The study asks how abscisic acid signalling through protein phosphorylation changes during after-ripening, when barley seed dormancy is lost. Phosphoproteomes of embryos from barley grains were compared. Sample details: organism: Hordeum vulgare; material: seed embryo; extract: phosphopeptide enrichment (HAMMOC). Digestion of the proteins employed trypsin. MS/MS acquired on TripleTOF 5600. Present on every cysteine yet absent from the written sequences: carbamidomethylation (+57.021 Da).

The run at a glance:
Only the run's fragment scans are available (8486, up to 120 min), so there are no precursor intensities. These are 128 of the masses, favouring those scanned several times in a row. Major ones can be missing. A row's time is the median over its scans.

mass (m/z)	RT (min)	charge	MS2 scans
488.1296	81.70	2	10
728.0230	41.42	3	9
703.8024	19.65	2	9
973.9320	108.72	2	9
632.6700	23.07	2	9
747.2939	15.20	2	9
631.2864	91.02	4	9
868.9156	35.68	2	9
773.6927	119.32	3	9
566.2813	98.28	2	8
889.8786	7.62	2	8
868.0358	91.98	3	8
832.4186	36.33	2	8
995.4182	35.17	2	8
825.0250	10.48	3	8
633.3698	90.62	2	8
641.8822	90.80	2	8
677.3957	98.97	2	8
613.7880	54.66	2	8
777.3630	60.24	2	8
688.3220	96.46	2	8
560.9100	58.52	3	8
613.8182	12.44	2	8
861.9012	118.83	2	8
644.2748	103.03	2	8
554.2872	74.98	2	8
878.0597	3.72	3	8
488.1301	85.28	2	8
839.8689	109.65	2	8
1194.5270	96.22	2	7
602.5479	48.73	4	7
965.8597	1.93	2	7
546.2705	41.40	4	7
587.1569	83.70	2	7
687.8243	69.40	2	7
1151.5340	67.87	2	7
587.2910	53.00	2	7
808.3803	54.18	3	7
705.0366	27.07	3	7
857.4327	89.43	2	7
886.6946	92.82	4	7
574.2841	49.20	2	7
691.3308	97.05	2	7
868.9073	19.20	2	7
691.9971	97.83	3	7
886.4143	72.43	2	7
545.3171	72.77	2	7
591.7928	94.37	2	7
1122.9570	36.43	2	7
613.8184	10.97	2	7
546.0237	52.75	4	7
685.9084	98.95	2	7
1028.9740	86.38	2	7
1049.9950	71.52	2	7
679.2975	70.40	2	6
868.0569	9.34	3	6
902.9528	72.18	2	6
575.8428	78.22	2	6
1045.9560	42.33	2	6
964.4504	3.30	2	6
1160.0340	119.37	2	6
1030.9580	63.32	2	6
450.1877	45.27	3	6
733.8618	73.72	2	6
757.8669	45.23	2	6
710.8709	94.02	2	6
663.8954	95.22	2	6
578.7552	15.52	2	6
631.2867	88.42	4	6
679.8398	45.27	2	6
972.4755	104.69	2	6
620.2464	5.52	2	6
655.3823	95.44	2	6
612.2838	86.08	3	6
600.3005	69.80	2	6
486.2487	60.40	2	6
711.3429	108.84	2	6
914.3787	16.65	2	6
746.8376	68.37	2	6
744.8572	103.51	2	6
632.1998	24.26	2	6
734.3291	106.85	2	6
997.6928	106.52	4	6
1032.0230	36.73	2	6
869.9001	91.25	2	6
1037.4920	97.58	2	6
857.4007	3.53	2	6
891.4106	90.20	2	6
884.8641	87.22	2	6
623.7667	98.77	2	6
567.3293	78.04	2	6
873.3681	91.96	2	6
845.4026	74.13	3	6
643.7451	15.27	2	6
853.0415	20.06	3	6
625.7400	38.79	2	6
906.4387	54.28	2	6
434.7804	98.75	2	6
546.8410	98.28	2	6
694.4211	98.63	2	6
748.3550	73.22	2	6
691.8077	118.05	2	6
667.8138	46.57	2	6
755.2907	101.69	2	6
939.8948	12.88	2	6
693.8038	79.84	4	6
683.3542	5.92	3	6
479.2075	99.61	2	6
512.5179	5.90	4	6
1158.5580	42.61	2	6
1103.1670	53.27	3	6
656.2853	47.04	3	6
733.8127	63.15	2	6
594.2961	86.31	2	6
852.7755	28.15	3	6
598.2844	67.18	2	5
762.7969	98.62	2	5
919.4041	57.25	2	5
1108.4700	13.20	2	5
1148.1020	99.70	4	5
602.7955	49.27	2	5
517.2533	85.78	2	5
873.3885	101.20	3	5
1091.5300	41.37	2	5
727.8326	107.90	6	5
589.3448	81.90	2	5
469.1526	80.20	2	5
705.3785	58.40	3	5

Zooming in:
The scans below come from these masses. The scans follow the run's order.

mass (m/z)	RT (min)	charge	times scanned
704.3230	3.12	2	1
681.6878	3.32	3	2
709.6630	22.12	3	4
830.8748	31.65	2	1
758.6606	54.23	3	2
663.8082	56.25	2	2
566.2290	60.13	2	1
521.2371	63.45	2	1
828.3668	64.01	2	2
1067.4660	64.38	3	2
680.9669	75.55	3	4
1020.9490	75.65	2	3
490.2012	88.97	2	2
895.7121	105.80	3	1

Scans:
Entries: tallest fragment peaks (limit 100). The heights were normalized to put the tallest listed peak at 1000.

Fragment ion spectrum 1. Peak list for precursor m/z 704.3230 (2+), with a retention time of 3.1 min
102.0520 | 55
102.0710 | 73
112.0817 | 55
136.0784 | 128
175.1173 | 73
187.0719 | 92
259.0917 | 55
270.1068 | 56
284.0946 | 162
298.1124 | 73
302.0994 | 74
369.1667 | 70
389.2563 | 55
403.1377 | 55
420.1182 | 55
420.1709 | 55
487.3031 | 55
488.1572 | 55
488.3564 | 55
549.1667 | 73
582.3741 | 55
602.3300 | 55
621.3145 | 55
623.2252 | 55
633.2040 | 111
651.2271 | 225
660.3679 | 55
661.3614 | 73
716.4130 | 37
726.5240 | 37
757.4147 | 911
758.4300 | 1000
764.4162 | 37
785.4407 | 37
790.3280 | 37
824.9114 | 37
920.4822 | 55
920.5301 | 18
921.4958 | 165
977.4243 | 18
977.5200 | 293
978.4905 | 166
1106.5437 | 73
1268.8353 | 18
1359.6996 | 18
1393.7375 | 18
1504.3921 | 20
Fragment assignments:
| m/z | ion |
|---|---|
| 175.1173 | y1 |
| 389.2563 | y3 |
| 660.3679 | y6 |
| 757.4147 | y7 |
| 920.4822 | y8 |
| 977.5200 | y9 |
| 1106.5437 | y10 |
| 302.0994 | b3 |
| 488.1572 | b5 |
| 651.2271 | b6 |
| 633.2040 | b6-H2O |
| 187.0719 | GE internal |
| 259.0917 | EE internal |
| 270.1068 | PGD internal |
| 136.0784 | imm Y |
Ranked matches:
* DGEEGYPGDVTIR, 99%

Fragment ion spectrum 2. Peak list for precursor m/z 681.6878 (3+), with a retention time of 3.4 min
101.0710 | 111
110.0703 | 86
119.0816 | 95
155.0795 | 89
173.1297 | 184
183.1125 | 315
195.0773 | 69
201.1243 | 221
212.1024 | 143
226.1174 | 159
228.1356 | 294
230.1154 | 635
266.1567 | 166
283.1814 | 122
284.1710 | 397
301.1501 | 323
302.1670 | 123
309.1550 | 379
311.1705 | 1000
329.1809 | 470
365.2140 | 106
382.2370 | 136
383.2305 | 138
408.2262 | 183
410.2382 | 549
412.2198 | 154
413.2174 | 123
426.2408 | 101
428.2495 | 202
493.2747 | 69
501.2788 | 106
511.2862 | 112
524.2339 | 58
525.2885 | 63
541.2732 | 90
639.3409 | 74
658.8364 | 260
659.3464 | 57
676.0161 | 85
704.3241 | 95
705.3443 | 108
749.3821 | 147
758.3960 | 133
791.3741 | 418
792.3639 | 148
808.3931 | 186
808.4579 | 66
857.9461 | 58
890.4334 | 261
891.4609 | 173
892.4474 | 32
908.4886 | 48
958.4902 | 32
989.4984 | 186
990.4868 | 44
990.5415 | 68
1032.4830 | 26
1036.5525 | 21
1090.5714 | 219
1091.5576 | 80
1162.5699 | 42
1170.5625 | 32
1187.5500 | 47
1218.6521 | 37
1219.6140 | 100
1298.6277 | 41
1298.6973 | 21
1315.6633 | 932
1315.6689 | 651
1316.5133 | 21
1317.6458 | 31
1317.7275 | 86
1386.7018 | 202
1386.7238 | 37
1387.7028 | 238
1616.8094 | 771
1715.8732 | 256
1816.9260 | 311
Fragment assignments:
| m/z | ion |
|---|---|
| 284.1710 | y2 |
| 413.2174 | y3 |
| 541.2732 | y4 |
| 704.3241 | y5 |
| 791.3741 | y6 |
| 890.4334 | y7 |
| 989.4984 | y8 |
| 1090.5714 | y9 |
| 1315.6633 | y12 |
| 1386.7018 | y13 |
| 808.3931 | y15++ |
| 857.9461 | y16++ |
| 228.1356 | b3 |
| 329.1809 | b4 |
| 428.2495 | b5 |
| 1298.6277 | y12-NH3 |
| 749.3821 | y14-NH3++ |
| 311.1705 | b4-H2O |
| 410.2382 | b5-H2O |
| 511.2862 | b6-H2O |
| 639.3409 | b7-H2O |
| 1036.5525 | b12-H2O |
| 101.0710 | a2 |
| 676.0161 | p-NH3+++ |
| 155.0795 | PG internal |
| 173.1297 | VT-CO internal |
| 183.1125 | VT-H2O internal |
| 201.1243 | VT internal |
| 212.1024 | TQ-H2O internal |
| 226.1174 | APG internal |
| 230.1154 | TQ internal |
| 301.1501 | TQA internal |
| 110.0703 | imm H |
| 1387.7028 | y13 iso1 |
Ranked matches:
* GAVTVTQAPGATVVSYQEHK, 99%

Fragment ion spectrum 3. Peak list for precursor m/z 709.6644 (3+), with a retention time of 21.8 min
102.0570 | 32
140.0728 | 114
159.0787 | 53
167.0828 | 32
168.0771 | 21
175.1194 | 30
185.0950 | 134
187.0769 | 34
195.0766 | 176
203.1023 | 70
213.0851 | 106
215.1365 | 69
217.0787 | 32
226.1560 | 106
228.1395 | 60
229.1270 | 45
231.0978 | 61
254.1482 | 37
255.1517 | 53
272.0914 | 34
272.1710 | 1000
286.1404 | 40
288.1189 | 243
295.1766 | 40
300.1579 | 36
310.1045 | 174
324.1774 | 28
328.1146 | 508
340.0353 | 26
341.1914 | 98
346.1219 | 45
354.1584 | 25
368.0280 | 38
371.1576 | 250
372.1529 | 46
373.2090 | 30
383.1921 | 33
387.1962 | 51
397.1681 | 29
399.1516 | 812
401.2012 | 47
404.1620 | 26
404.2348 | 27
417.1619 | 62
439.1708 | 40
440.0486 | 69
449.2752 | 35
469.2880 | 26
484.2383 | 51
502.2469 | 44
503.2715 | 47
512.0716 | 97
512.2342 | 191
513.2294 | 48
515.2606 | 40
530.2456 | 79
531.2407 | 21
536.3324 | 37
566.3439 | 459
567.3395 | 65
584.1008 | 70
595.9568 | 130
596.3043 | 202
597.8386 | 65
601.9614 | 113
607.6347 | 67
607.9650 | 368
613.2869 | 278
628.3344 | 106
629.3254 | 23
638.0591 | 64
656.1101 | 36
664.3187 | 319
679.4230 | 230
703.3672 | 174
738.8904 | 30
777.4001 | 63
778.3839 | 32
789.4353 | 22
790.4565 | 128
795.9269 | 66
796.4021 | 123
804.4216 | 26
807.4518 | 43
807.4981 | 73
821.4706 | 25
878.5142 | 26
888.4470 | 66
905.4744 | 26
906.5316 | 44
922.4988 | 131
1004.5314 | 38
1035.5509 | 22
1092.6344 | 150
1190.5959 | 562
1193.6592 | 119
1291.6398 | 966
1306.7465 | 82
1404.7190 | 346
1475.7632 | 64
Fragment assignments: no assignments
Ranked matches: no confident match

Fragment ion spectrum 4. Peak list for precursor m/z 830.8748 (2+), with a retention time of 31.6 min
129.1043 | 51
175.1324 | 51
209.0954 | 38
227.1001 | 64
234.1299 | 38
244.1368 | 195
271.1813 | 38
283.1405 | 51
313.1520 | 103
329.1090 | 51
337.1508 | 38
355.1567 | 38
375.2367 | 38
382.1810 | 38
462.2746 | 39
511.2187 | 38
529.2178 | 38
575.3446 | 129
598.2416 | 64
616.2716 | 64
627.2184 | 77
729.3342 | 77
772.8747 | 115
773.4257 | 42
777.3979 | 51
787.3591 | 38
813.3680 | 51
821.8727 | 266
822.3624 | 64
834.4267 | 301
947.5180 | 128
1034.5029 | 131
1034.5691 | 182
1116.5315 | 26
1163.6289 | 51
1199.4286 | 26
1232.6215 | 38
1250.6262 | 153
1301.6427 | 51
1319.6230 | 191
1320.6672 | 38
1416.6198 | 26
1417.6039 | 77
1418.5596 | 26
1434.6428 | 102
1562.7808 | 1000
Fragment assignments:
| m/z | ion |
|---|---|
| 375.2367 | y3 |
| 462.2746 | y4 |
| 575.3446 | y5 |
| 777.3979 | y7 |
| 834.4267 | y8 |
| 947.5180 | y9 |
| 1250.6262 | y12 |
| 1417.6039 | y13 |
| 271.1813 | y2-NH3 |
| 1232.6215 | y12-H2O |
| 1319.6230 | y13-H3PO4 |
| 1434.6428 | y14-H3PO4 |
| 227.1001 | b2-NH3 |
| 313.1520 | b3-H3PO4 |
| 529.2178 | b5-H3PO4 |
| 729.3342 | b7-H3PO4 |
| 821.8727 | p-H2O++ |
| 822.3624 | p-NH3++ |
Ranked matches:
* KDS[Phospho]SESLGSDLSSLR, 60%
* KDSSES[Phospho]LGSDLSSLR, 20%
* KDSS[Phospho]ESLGSDLSSLR, 15%
The peaks do not settle the modification site.

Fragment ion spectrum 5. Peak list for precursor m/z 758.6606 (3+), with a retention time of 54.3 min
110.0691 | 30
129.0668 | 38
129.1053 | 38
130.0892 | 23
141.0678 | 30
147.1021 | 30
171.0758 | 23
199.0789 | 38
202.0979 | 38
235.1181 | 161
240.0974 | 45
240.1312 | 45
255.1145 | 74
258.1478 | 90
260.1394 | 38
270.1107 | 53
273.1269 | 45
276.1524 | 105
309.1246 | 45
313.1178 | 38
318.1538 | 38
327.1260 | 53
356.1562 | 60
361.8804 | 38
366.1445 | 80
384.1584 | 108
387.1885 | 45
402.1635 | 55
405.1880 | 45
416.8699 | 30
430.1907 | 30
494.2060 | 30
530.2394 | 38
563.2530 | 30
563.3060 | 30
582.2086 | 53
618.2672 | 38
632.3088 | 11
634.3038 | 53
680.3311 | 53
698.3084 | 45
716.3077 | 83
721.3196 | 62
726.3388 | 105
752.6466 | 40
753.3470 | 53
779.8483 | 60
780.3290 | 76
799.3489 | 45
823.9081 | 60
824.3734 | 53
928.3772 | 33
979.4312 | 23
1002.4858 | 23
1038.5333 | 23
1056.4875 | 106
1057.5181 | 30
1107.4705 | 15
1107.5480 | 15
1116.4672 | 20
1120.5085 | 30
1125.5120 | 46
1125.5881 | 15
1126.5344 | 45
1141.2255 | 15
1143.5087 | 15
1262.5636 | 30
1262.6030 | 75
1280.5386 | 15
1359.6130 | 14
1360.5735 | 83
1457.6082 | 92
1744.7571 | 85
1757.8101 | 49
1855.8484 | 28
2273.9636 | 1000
Fragment assignments:
| m/z | ion |
|---|---|
| 276.1524 | y2 |
| 634.3038 | y6 |
| 1056.4875 | y10 |
| 1360.5735 | y12 |
| 1457.6082 | y13 |
| 1744.7571 | y16 |
| 129.0668 | b2 |
| 402.1635 | b5 |
| 716.3077 | b8 |
| 258.1478 | y2-H2O |
| 387.1885 | y3-H2O |
| 530.2394 | y5-NH3 |
| 1125.5120 | y11-H3PO4 |
| 563.2530 | y11-H3PO4++ |
| 1262.5636 | y12-H3PO4 |
| 1359.6130 | y13-H3PO4 |
| 680.3311 | y13-H3PO4++ |
| 823.9081 | y16-H3PO4++ |
| 384.1584 | b5-H2O |
| 698.3084 | b8-H2O |
| 799.3489 | b9-H2O |
| 1120.5085 | b12-H3PO4 |
| 752.6466 | p-H2O+++ |
| 2273.9636 | p |
| 110.0691 | imm H |
Ranked matches:
* AGGSEQSVTPHS[Phospho]PTHSSAAEEK, 85%
* anything else, 15%

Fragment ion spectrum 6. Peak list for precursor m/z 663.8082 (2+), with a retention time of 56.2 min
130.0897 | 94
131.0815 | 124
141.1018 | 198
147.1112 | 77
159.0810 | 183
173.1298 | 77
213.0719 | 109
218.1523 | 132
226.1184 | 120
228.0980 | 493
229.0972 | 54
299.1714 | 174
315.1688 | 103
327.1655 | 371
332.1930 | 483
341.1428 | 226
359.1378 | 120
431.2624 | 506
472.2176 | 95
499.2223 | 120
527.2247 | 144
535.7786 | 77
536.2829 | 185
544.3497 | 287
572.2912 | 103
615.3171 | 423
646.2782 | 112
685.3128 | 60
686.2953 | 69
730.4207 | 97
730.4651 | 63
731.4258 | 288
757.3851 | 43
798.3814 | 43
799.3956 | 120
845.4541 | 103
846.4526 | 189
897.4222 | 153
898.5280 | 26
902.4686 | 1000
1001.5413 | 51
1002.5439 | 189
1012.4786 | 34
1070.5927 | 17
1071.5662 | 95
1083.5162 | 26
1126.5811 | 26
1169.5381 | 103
Fragment assignments:
| m/z | ion |
|---|---|
| 147.1112 | y1 |
| 218.1523 | y2 |
| 332.1930 | y3 |
| 431.2624 | y4 |
| 544.3497 | y5 |
| 730.4207 | y6 |
| 845.4541 | y7 |
| 902.4686 | y8 |
| 1001.5413 | y9 |
| 315.1688 | y3-NH3 |
| 535.7786 | y10-H3PO4++ |
| 228.0980 | b3-H3PO4 |
| 327.1655 | b4-H3PO4 |
| 499.2223 | b6-H3PO4 |
| 798.3814 | b8-H3PO4 |
| 131.0815 | a2 |
| 359.1378 | GDW internal |
| 472.2176 | GDWI internal |
Ranked matches:
* SAS[Phospho]VGDWIVNAK, 90%
* S[Phospho]ASVGDWIVNAK, 5%
The peaks do not settle the modification site.

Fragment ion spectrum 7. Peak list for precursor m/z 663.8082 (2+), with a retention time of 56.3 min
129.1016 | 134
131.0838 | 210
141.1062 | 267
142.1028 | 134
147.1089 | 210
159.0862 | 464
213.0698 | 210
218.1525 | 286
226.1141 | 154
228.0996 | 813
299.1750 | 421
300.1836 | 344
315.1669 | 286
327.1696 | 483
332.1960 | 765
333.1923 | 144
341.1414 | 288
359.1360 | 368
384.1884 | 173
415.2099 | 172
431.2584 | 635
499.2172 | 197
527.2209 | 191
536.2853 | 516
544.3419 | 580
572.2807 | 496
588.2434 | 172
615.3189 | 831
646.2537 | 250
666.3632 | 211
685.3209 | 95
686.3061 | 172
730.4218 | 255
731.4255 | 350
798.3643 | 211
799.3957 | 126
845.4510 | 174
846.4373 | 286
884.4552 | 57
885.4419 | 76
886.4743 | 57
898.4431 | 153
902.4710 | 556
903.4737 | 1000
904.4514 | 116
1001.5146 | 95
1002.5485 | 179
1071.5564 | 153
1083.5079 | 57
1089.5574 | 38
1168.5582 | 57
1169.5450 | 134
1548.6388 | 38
The same precursor as scan 6 and at about the same time. A modification may sit on another residue here, which would move the fragments between the two sites. Recurring here: that scan's y2, y3, y4, y5, y6, y7 and y8.
Fragment assignments:
| m/z | ion |
|---|---|
| 218.1525 | y2 |
| 332.1960 | y3 |
| 431.2584 | y4 |
| 544.3419 | y5 |
| 730.4218 | y6 |
| 845.4510 | y7 |
| 902.4710 | y8 |
| 129.1016 | y1-H2O |
| 315.1669 | y3-NH3 |
| 884.4552 | y8-H2O |
| 885.4419 | y8-NH3 |
| 1071.5564 | y10-NH3 |
| 536.2853 | y10-NH3++ |
| 228.0996 | b3-H3PO4 |
| 327.1696 | b4-H3PO4 |
| 384.1884 | b5-H3PO4 |
| 499.2172 | b6-H3PO4 |
| 798.3643 | b8-H3PO4 |
| 359.1360 | GDW internal |
Ranked matches:
* S[Phospho]ASVGDWIVNAK, 50%
* SAS[Phospho]VGDWIVNAK, 45%
The peaks do not settle the modification site.

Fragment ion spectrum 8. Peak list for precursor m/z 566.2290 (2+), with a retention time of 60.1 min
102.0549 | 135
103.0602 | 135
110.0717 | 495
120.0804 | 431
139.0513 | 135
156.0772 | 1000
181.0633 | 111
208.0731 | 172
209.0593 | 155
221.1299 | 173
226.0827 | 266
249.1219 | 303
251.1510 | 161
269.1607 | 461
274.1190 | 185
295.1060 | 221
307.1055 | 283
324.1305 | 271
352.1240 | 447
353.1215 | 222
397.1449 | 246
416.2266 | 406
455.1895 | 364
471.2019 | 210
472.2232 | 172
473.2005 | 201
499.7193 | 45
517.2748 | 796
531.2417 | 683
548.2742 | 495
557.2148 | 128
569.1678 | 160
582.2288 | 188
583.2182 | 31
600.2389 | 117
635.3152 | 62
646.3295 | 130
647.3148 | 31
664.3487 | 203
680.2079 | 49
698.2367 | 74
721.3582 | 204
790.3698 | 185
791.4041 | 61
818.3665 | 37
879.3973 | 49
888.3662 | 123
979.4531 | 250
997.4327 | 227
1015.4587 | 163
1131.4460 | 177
Fragment assignments:
| m/z | ion |
|---|---|
| 156.0772 | y1 |
| 269.1607 | y2 |
| 416.2266 | y3 |
| 517.2748 | y4 |
| 664.3487 | y5 |
| 721.3582 | y6 |
| 888.3662 | y7 |
| 251.1510 | y2-H2O |
| 646.3295 | y5-H2O |
| 226.0827 | b2-H2O |
| 102.0549 | a1 |
| 557.2148 | p-H2O++ |
| 1131.4460 | p |
| 110.0717 | imm H |
| 120.0804 | imm F |
Ranked matches:
* ENS[Phospho]GFTFLH, 99%

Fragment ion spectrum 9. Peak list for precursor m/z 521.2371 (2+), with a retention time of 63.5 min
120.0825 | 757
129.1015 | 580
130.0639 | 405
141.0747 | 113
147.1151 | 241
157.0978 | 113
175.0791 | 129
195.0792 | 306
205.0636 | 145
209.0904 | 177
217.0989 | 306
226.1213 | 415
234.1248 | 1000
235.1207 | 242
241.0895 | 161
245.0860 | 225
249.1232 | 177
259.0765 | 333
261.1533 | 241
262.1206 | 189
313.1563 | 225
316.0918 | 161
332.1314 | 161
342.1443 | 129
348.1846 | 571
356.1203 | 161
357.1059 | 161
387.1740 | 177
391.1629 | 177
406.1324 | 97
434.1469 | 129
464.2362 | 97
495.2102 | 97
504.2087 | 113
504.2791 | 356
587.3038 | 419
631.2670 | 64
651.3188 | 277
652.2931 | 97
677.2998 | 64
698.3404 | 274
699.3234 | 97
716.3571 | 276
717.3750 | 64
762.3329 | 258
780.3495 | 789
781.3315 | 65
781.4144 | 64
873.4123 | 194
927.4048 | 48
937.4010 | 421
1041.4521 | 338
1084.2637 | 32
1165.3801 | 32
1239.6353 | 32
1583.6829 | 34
Fragment assignments:
| m/z | ion |
|---|---|
| 147.1151 | y1 |
| 261.1533 | y2 |
| 348.1846 | y3 |
| 504.2791 | y5 |
| 651.3188 | y6 |
| 780.3495 | y7 |
| 262.1206 | b2 |
| 391.1629 | b3 |
| 781.3315 | b7 |
| 129.1015 | y1-H2O |
| 716.3571 | y7-CH4SO |
| 762.3329 | y7-H2O |
| 234.1248 | a2 |
| 120.0825 | imm F |
Ranked matches:
* NFEM[Oxidation]GVSNK, 99%

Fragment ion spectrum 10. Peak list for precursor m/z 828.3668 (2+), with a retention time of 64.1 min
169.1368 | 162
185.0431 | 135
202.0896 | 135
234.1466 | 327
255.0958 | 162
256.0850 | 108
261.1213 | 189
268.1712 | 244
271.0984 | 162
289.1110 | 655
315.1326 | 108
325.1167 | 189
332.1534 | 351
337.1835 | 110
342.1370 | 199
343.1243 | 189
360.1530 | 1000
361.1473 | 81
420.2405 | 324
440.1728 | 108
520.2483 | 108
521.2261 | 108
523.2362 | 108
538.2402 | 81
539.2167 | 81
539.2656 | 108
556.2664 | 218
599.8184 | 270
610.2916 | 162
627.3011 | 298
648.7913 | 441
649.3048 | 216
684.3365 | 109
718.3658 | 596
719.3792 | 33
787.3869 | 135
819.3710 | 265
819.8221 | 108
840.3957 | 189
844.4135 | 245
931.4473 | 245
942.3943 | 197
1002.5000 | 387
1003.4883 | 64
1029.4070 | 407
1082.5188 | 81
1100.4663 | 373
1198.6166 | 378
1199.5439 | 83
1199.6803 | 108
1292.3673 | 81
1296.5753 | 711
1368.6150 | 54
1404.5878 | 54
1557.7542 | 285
Fragment assignments:
| m/z | ion |
|---|---|
| 234.1466 | y2 |
| 420.2405 | y4 |
| 718.3658 | y7 |
| 942.3943 | y9 |
| 1029.4070 | y10 |
| 1100.4663 | y11 |
| 1199.5439 | y12 |
| 1296.5753 | y13 |
| 648.7913 | y13++ |
| 289.1110 | b3 |
| 360.1530 | b4 |
| 556.2664 | b6 |
| 627.3011 | b7 |
| 787.3869 | y8-H3PO4 |
| 844.4135 | y9-H3PO4 |
| 931.4473 | y10-H3PO4 |
| 1002.5000 | y11-H3PO4 |
| 1198.6166 | y13-H3PO4 |
| 599.8184 | y13-H3PO4++ |
| 271.0984 | b3-H2O |
| 342.1370 | b4-H2O |
| 343.1243 | b4-NH3 |
| 440.1728 | b5-NH3 |
| 610.2916 | b7-NH3 |
| 840.3957 | b10-H3PO4 |
| 1404.5878 | b15-H2O |
| 261.1213 | a3 |
| 332.1534 | a4 |
| 819.3710 | p-H2O++ |
Ranked matches:
* SSNAPVASGS[Phospho]PSNSVSK, 99%

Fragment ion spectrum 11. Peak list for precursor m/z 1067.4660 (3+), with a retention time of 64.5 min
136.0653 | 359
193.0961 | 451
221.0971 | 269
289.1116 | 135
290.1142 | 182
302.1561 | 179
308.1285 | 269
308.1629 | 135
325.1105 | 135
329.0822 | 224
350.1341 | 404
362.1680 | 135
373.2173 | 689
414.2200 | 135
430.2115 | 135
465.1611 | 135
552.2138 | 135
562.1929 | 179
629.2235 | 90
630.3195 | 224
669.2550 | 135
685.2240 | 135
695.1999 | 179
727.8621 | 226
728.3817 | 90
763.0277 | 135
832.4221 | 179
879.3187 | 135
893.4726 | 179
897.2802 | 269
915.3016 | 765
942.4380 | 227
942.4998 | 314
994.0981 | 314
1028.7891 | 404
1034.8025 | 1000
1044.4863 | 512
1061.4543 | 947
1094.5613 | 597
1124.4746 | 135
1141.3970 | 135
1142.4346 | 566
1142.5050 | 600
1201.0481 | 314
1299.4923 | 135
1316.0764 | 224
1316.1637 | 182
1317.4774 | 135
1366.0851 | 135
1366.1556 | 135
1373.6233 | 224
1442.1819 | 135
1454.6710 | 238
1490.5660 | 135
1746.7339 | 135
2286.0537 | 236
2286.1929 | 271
Fragment assignments:
| m/z | ion |
|---|---|
| 373.2173 | y3 |
| 1454.6710 | y13 |
| 942.4380 | y17++ |
| 2286.0537 | y21 |
| 1201.0481 | y22++ |
| 1316.0764 | y24++ |
| 1373.6233 | y25++ |
| 994.0981 | y27+++ |
| 308.1285 | b3 |
| 915.3016 | b8 |
| 1317.4774 | b12 |
| 1746.7339 | b16 |
| 630.3195 | y6-H3PO4 |
| 1044.4863 | y10-H3PO4 |
| 1124.4746 | y10-H2O |
| 893.4726 | y17-H3PO4++ |
| 1094.5613 | y21-H3PO4++ |
| 290.1142 | b3-H2O |
| 552.2138 | b5-H2O |
| 897.2802 | b8-H2O |
| 1141.3970 | b10-H2O |
| 1299.4923 | b12-H2O |
| 193.0961 | a2 |
| 1034.8025 | p-H3PO4+++ |
| 1061.4543 | p-H2O+++ |
| 350.1341 | SFD internal |
| 465.1611 | SFDD internal |
Ranked matches:
* GYSFDDDDPFGTGPFKPSKPSTETSS[Phospho]PTR, 70%
* GYSFDDDDPFGTGPFKPSKPSTETS[Phospho]SPTR, 10%
* GYSFDDDDPFGTGPFKPSKPSTET[Phospho]SSPTR, 10%
The peaks do not settle the modification site.

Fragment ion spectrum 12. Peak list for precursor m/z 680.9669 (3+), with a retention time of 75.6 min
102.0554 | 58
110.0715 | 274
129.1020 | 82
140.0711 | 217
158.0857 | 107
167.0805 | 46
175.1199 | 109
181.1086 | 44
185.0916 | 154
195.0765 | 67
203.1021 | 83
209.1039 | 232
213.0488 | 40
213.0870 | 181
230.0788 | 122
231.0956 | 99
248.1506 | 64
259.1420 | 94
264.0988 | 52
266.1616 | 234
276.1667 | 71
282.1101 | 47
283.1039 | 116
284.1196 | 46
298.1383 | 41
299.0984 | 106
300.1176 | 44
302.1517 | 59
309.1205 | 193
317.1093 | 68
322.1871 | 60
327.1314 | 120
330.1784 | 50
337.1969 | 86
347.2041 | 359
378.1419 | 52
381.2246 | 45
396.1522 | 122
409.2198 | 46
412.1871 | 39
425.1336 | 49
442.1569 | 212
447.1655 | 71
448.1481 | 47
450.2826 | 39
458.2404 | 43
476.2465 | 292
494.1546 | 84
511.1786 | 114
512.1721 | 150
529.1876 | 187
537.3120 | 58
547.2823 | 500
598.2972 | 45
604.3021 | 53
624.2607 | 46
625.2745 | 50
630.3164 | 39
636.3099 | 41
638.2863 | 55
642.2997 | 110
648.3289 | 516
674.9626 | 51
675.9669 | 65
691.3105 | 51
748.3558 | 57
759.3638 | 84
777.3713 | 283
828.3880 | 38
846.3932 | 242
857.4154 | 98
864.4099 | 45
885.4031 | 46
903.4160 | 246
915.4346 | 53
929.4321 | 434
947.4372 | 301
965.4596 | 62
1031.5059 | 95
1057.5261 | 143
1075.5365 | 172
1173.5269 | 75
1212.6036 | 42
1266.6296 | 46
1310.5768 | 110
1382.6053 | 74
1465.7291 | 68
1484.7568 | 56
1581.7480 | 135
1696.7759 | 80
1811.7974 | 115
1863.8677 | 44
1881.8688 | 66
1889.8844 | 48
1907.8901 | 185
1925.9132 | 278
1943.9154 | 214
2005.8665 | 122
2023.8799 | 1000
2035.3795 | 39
Fragment assignments:
| m/z | ion |
|---|---|
| 175.1199 | y1 |
| 276.1667 | y2 |
| 347.2041 | y3 |
| 476.2465 | y4 |
| 547.2823 | y5 |
| 648.3289 | y6 |
| 777.3713 | y7 |
| 864.4099 | y8 |
| 1173.5269 | y10 |
| 1310.5768 | y11 |
| 691.3105 | y12++ |
| 1581.7480 | y14 |
| 1696.7759 | y15 |
| 231.0956 | b2 |
| 259.1420 | y2-NH3 |
| 330.1784 | y3-NH3 |
| 458.2404 | y4-H2O |
| 630.3164 | y6-H2O |
| 759.3638 | y7-H2O |
| 846.3932 | y8-H2O |
| 947.4372 | y9-H3PO4 |
| 1075.5365 | y10-H3PO4 |
| 1212.6036 | y11-H3PO4 |
| 213.0870 | b2-H2O |
| 327.1314 | b3-H2O |
| 442.1569 | b4-H2O |
| 529.1876 | b5-H2O |
| 624.2607 | b11-NH3++ |
| 102.0554 | a1 |
| 203.1021 | a2 |
| 674.9626 | p-H2O+++ |
| 181.1086 | AH-CO internal |
| 209.1039 | AH internal |
| 230.0788 | ND internal |
| 266.1616 | HK internal |
| 299.0984 | NDS-H2O internal |
| 317.1093 | NDS internal |
| 322.1871 | LAH internal |
| 337.1969 | AHK internal |
| 409.2198 | SLAH internal |
| 450.2826 | LAHK internal |
| 110.0715 | imm H |
Ranked matches:
* ETNDSLAHKT[Phospho]SETAEATR, 50%
* ETNDSLAHKTS[Phospho]ETAEATR, 50%
The peaks do not settle the modification site.

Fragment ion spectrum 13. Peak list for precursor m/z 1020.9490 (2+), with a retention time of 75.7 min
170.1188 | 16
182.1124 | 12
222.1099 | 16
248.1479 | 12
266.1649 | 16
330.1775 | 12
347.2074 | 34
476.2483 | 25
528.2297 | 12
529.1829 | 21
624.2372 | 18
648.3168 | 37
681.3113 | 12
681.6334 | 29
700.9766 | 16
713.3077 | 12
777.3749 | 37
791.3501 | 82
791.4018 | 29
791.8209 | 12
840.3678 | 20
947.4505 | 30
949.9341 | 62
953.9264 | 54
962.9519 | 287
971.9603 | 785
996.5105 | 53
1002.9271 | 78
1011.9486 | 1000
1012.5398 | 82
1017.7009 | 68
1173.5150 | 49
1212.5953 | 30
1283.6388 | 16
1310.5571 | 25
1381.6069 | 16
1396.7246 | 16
Fragment assignments:
| m/z | ion |
|---|---|
| 347.2074 | y3 |
| 476.2483 | y4 |
| 777.3749 | y7 |
| 1173.5150 | y10 |
| 1310.5571 | y11 |
| 1381.6069 | y12 |
| 330.1775 | y3-NH3 |
| 947.4505 | y9-H3PO4 |
| 1212.5953 | y11-H3PO4 |
| 1283.6388 | y12-H3PO4 |
| 1396.7246 | y13-H3PO4 |
| 840.3678 | y15-NH3++ |
| 529.1829 | b5-H2O |
| 713.3077 | b7-H2O |
| 971.9603 | p-H3PO4++ |
| 1011.9486 | p-H2O++ |
Ranked matches:
* ETNDSLAHKTS[Phospho]ETAEATR, 55%
* ETNDSLAHKT[Phospho]SETAEATR, 30%
The peaks do not settle the modification site.

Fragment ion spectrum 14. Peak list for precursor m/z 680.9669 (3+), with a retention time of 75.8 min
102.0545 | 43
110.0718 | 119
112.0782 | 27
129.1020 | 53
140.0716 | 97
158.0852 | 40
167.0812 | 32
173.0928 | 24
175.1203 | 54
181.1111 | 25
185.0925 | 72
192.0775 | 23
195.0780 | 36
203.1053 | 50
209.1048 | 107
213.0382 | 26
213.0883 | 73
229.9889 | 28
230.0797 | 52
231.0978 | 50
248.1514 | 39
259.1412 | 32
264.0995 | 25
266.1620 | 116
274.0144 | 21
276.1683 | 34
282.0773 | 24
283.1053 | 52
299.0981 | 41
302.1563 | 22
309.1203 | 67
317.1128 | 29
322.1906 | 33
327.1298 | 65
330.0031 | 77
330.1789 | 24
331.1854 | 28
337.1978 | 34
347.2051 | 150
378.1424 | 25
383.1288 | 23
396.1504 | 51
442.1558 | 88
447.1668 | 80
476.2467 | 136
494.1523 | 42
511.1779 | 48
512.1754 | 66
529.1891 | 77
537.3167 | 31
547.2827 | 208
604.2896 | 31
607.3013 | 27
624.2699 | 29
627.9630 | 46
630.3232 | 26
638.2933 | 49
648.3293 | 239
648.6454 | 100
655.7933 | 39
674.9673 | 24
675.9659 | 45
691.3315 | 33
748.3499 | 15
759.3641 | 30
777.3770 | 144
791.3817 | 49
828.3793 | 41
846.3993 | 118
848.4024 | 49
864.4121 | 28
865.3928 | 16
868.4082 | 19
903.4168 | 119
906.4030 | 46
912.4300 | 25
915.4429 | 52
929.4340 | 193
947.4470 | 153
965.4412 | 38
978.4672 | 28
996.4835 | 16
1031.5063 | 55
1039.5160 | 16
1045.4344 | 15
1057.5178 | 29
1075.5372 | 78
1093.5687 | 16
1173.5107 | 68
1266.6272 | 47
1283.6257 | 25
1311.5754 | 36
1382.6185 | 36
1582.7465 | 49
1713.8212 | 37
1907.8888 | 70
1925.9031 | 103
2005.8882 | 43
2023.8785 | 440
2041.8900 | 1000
Fragment assignments:
| m/z | ion |
|---|---|
| 175.1203 | y1 |
| 276.1683 | y2 |
| 347.2051 | y3 |
| 476.2467 | y4 |
| 547.2827 | y5 |
| 648.3293 | y6 |
| 777.3770 | y7 |
| 1045.4344 | y9 |
| 1173.5107 | y10 |
| 655.7933 | y11++ |
| 791.3817 | y14++ |
| 231.0978 | b2 |
| 996.4835 | b9 |
| 259.1412 | y2-NH3 |
| 330.1789 | y3-NH3 |
| 630.3232 | y6-H2O |
| 759.3641 | y7-H2O |
| 846.3993 | y8-H3PO4 |
| 947.4470 | y9-H3PO4 |
| 1075.5372 | y10-H3PO4 |
| 1283.6257 | y12-H3PO4 |
| 213.0883 | b2-H2O |
| 327.1298 | b3-H2O |
| 442.1558 | b4-H2O |
| 529.1891 | b5-H2O |
| 978.4672 | b9-H2O |
| 102.0545 | a1 |
| 203.1053 | a2 |
| 674.9673 | p-H2O+++ |
| 299.0981 | NDS-H2O internal |
| 317.1128 | NDS internal |
| 322.1906 | LAH internal |
| 337.1978 | AHK internal |
| 110.0718 | imm H |
Ranked matches:
* ETNDSLAHKTS[Phospho]ETAEATR, 60%
* ETNDSLAHKT[Phospho]SETAEATR, 35%
The peaks do not settle the modification site.

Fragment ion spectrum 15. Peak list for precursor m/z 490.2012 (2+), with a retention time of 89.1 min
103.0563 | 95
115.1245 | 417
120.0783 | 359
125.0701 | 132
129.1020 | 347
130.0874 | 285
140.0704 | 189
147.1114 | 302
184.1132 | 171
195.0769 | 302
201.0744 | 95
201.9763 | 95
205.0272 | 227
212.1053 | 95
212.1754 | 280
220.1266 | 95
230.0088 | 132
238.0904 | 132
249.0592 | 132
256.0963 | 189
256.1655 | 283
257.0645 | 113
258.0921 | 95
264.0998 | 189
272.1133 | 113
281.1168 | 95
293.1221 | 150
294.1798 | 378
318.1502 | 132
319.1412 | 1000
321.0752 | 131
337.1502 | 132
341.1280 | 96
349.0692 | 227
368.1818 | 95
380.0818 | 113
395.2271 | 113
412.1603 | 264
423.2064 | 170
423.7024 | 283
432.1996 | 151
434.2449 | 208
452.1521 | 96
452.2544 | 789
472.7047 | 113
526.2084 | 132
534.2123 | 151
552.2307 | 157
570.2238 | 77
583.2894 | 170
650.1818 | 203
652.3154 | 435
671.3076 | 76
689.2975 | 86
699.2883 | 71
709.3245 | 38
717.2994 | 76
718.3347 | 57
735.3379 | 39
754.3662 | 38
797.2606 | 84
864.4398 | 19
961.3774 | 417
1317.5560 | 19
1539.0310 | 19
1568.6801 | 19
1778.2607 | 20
Fragment assignments:
| m/z | ion |
|---|---|
| 147.1114 | y1 |
| 294.1798 | y2 |
| 395.2271 | y3 |
| 452.2544 | y4 |
| 583.2894 | y5 |
| 129.1020 | y1-H2O |
| 130.0874 | y1-NH3 |
| 652.3154 | y6-H3PO4 |
| 212.1053 | b2-H2O |
| 380.0818 | b3-NH3 |
| 120.0783 | imm F |
Ranked matches:
* QTS[Phospho]MGTFK, 70%
* QT[Phospho]SMGTFK, 30%
The peaks do not settle the modification site.

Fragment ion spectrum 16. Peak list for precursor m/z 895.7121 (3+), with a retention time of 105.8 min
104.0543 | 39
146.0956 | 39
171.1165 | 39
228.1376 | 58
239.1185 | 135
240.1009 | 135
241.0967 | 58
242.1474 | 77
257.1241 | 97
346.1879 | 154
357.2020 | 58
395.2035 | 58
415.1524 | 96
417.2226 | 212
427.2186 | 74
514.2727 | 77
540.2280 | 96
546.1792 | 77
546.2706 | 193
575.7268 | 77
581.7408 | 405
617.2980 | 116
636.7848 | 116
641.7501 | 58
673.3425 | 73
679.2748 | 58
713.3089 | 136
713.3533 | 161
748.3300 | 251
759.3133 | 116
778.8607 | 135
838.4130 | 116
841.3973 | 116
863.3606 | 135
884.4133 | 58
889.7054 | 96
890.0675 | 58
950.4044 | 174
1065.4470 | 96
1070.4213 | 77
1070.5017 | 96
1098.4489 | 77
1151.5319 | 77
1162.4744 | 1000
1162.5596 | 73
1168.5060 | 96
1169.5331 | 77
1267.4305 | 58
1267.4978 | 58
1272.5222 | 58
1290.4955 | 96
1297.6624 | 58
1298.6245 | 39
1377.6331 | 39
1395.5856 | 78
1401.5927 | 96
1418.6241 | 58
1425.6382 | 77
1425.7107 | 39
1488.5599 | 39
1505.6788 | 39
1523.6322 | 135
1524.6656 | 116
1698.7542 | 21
Fragment assignments:
| m/z | ion |
|---|---|
| 346.1879 | y3 |
| 417.2226 | y4 |
| 546.2706 | y5 |
| 617.2980 | y6 |
| 748.3300 | y7 |
| 863.3606 | y8 |
| 950.4044 | y9 |
| 1065.4470 | y10 |
| 1162.4744 | y11 |
| 581.7408 | y11++ |
| 1418.6241 | y13 |
| 242.1474 | b2 |
| 1395.5856 | b14 |
| 1523.6322 | b15 |
| 1272.5222 | y12-H2O |
| 1401.5927 | y13-NH3 |
| 713.3089 | b8-H3PO4 |
| 1070.5017 | b12-H3PO4 |
| 1169.5331 | b13-H3PO4 |
| 889.7054 | p-H2O+++ |
| 257.1241 | QQ internal |
| 104.0543 | imm M |
Ranked matches:
* LQS[Phospho]SGSGNQASAVQQPDSDMAEANGR, 35%
* LQSS[Phospho]GSGNQASAVQQPDSDMAEANGR, 30%
* LQSSGS[Phospho]GNQASAVQQPDSDMAEANGR, 20%
* LQSSGSGNQAS[Phospho]AVQQPDSDMAEANGR, 15%
The peaks do not settle the modification site.

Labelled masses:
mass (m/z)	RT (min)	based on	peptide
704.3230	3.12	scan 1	DGEEGYPGDVTIR
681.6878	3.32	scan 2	GAVTVTQAPGATVVSYQEHK
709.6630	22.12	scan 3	unassigned
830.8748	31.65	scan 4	KDS[Phospho]SESLGSDLSSLR (site uncertain)
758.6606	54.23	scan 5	AGGSEQSVTPHS[Phospho]PTHSSAAEEK
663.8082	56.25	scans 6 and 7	SAS[Phospho]VGDWIVNAK (site uncertain)
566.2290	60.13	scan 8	ENS[Phospho]GFTFLH
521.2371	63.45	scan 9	NFEM[Oxidation]GVSNK
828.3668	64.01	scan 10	SSNAPVASGS[Phospho]PSNSVSK
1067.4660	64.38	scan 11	GYSFDDDDPFGTGPFKPSKPSTETSS[Phospho]PTR (site uncertain)
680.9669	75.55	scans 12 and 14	ETNDSLAHKTS[Phospho]ETAEATR (site uncertain)
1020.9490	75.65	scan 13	ETNDSLAHKTS[Phospho]ETAEATR (site uncertain)
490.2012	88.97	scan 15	QTS[Phospho]MGTFK (site uncertain)
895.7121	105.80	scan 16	LQS[Phospho]SGSGNQASAVQQPDSDMAEANGR (site uncertain)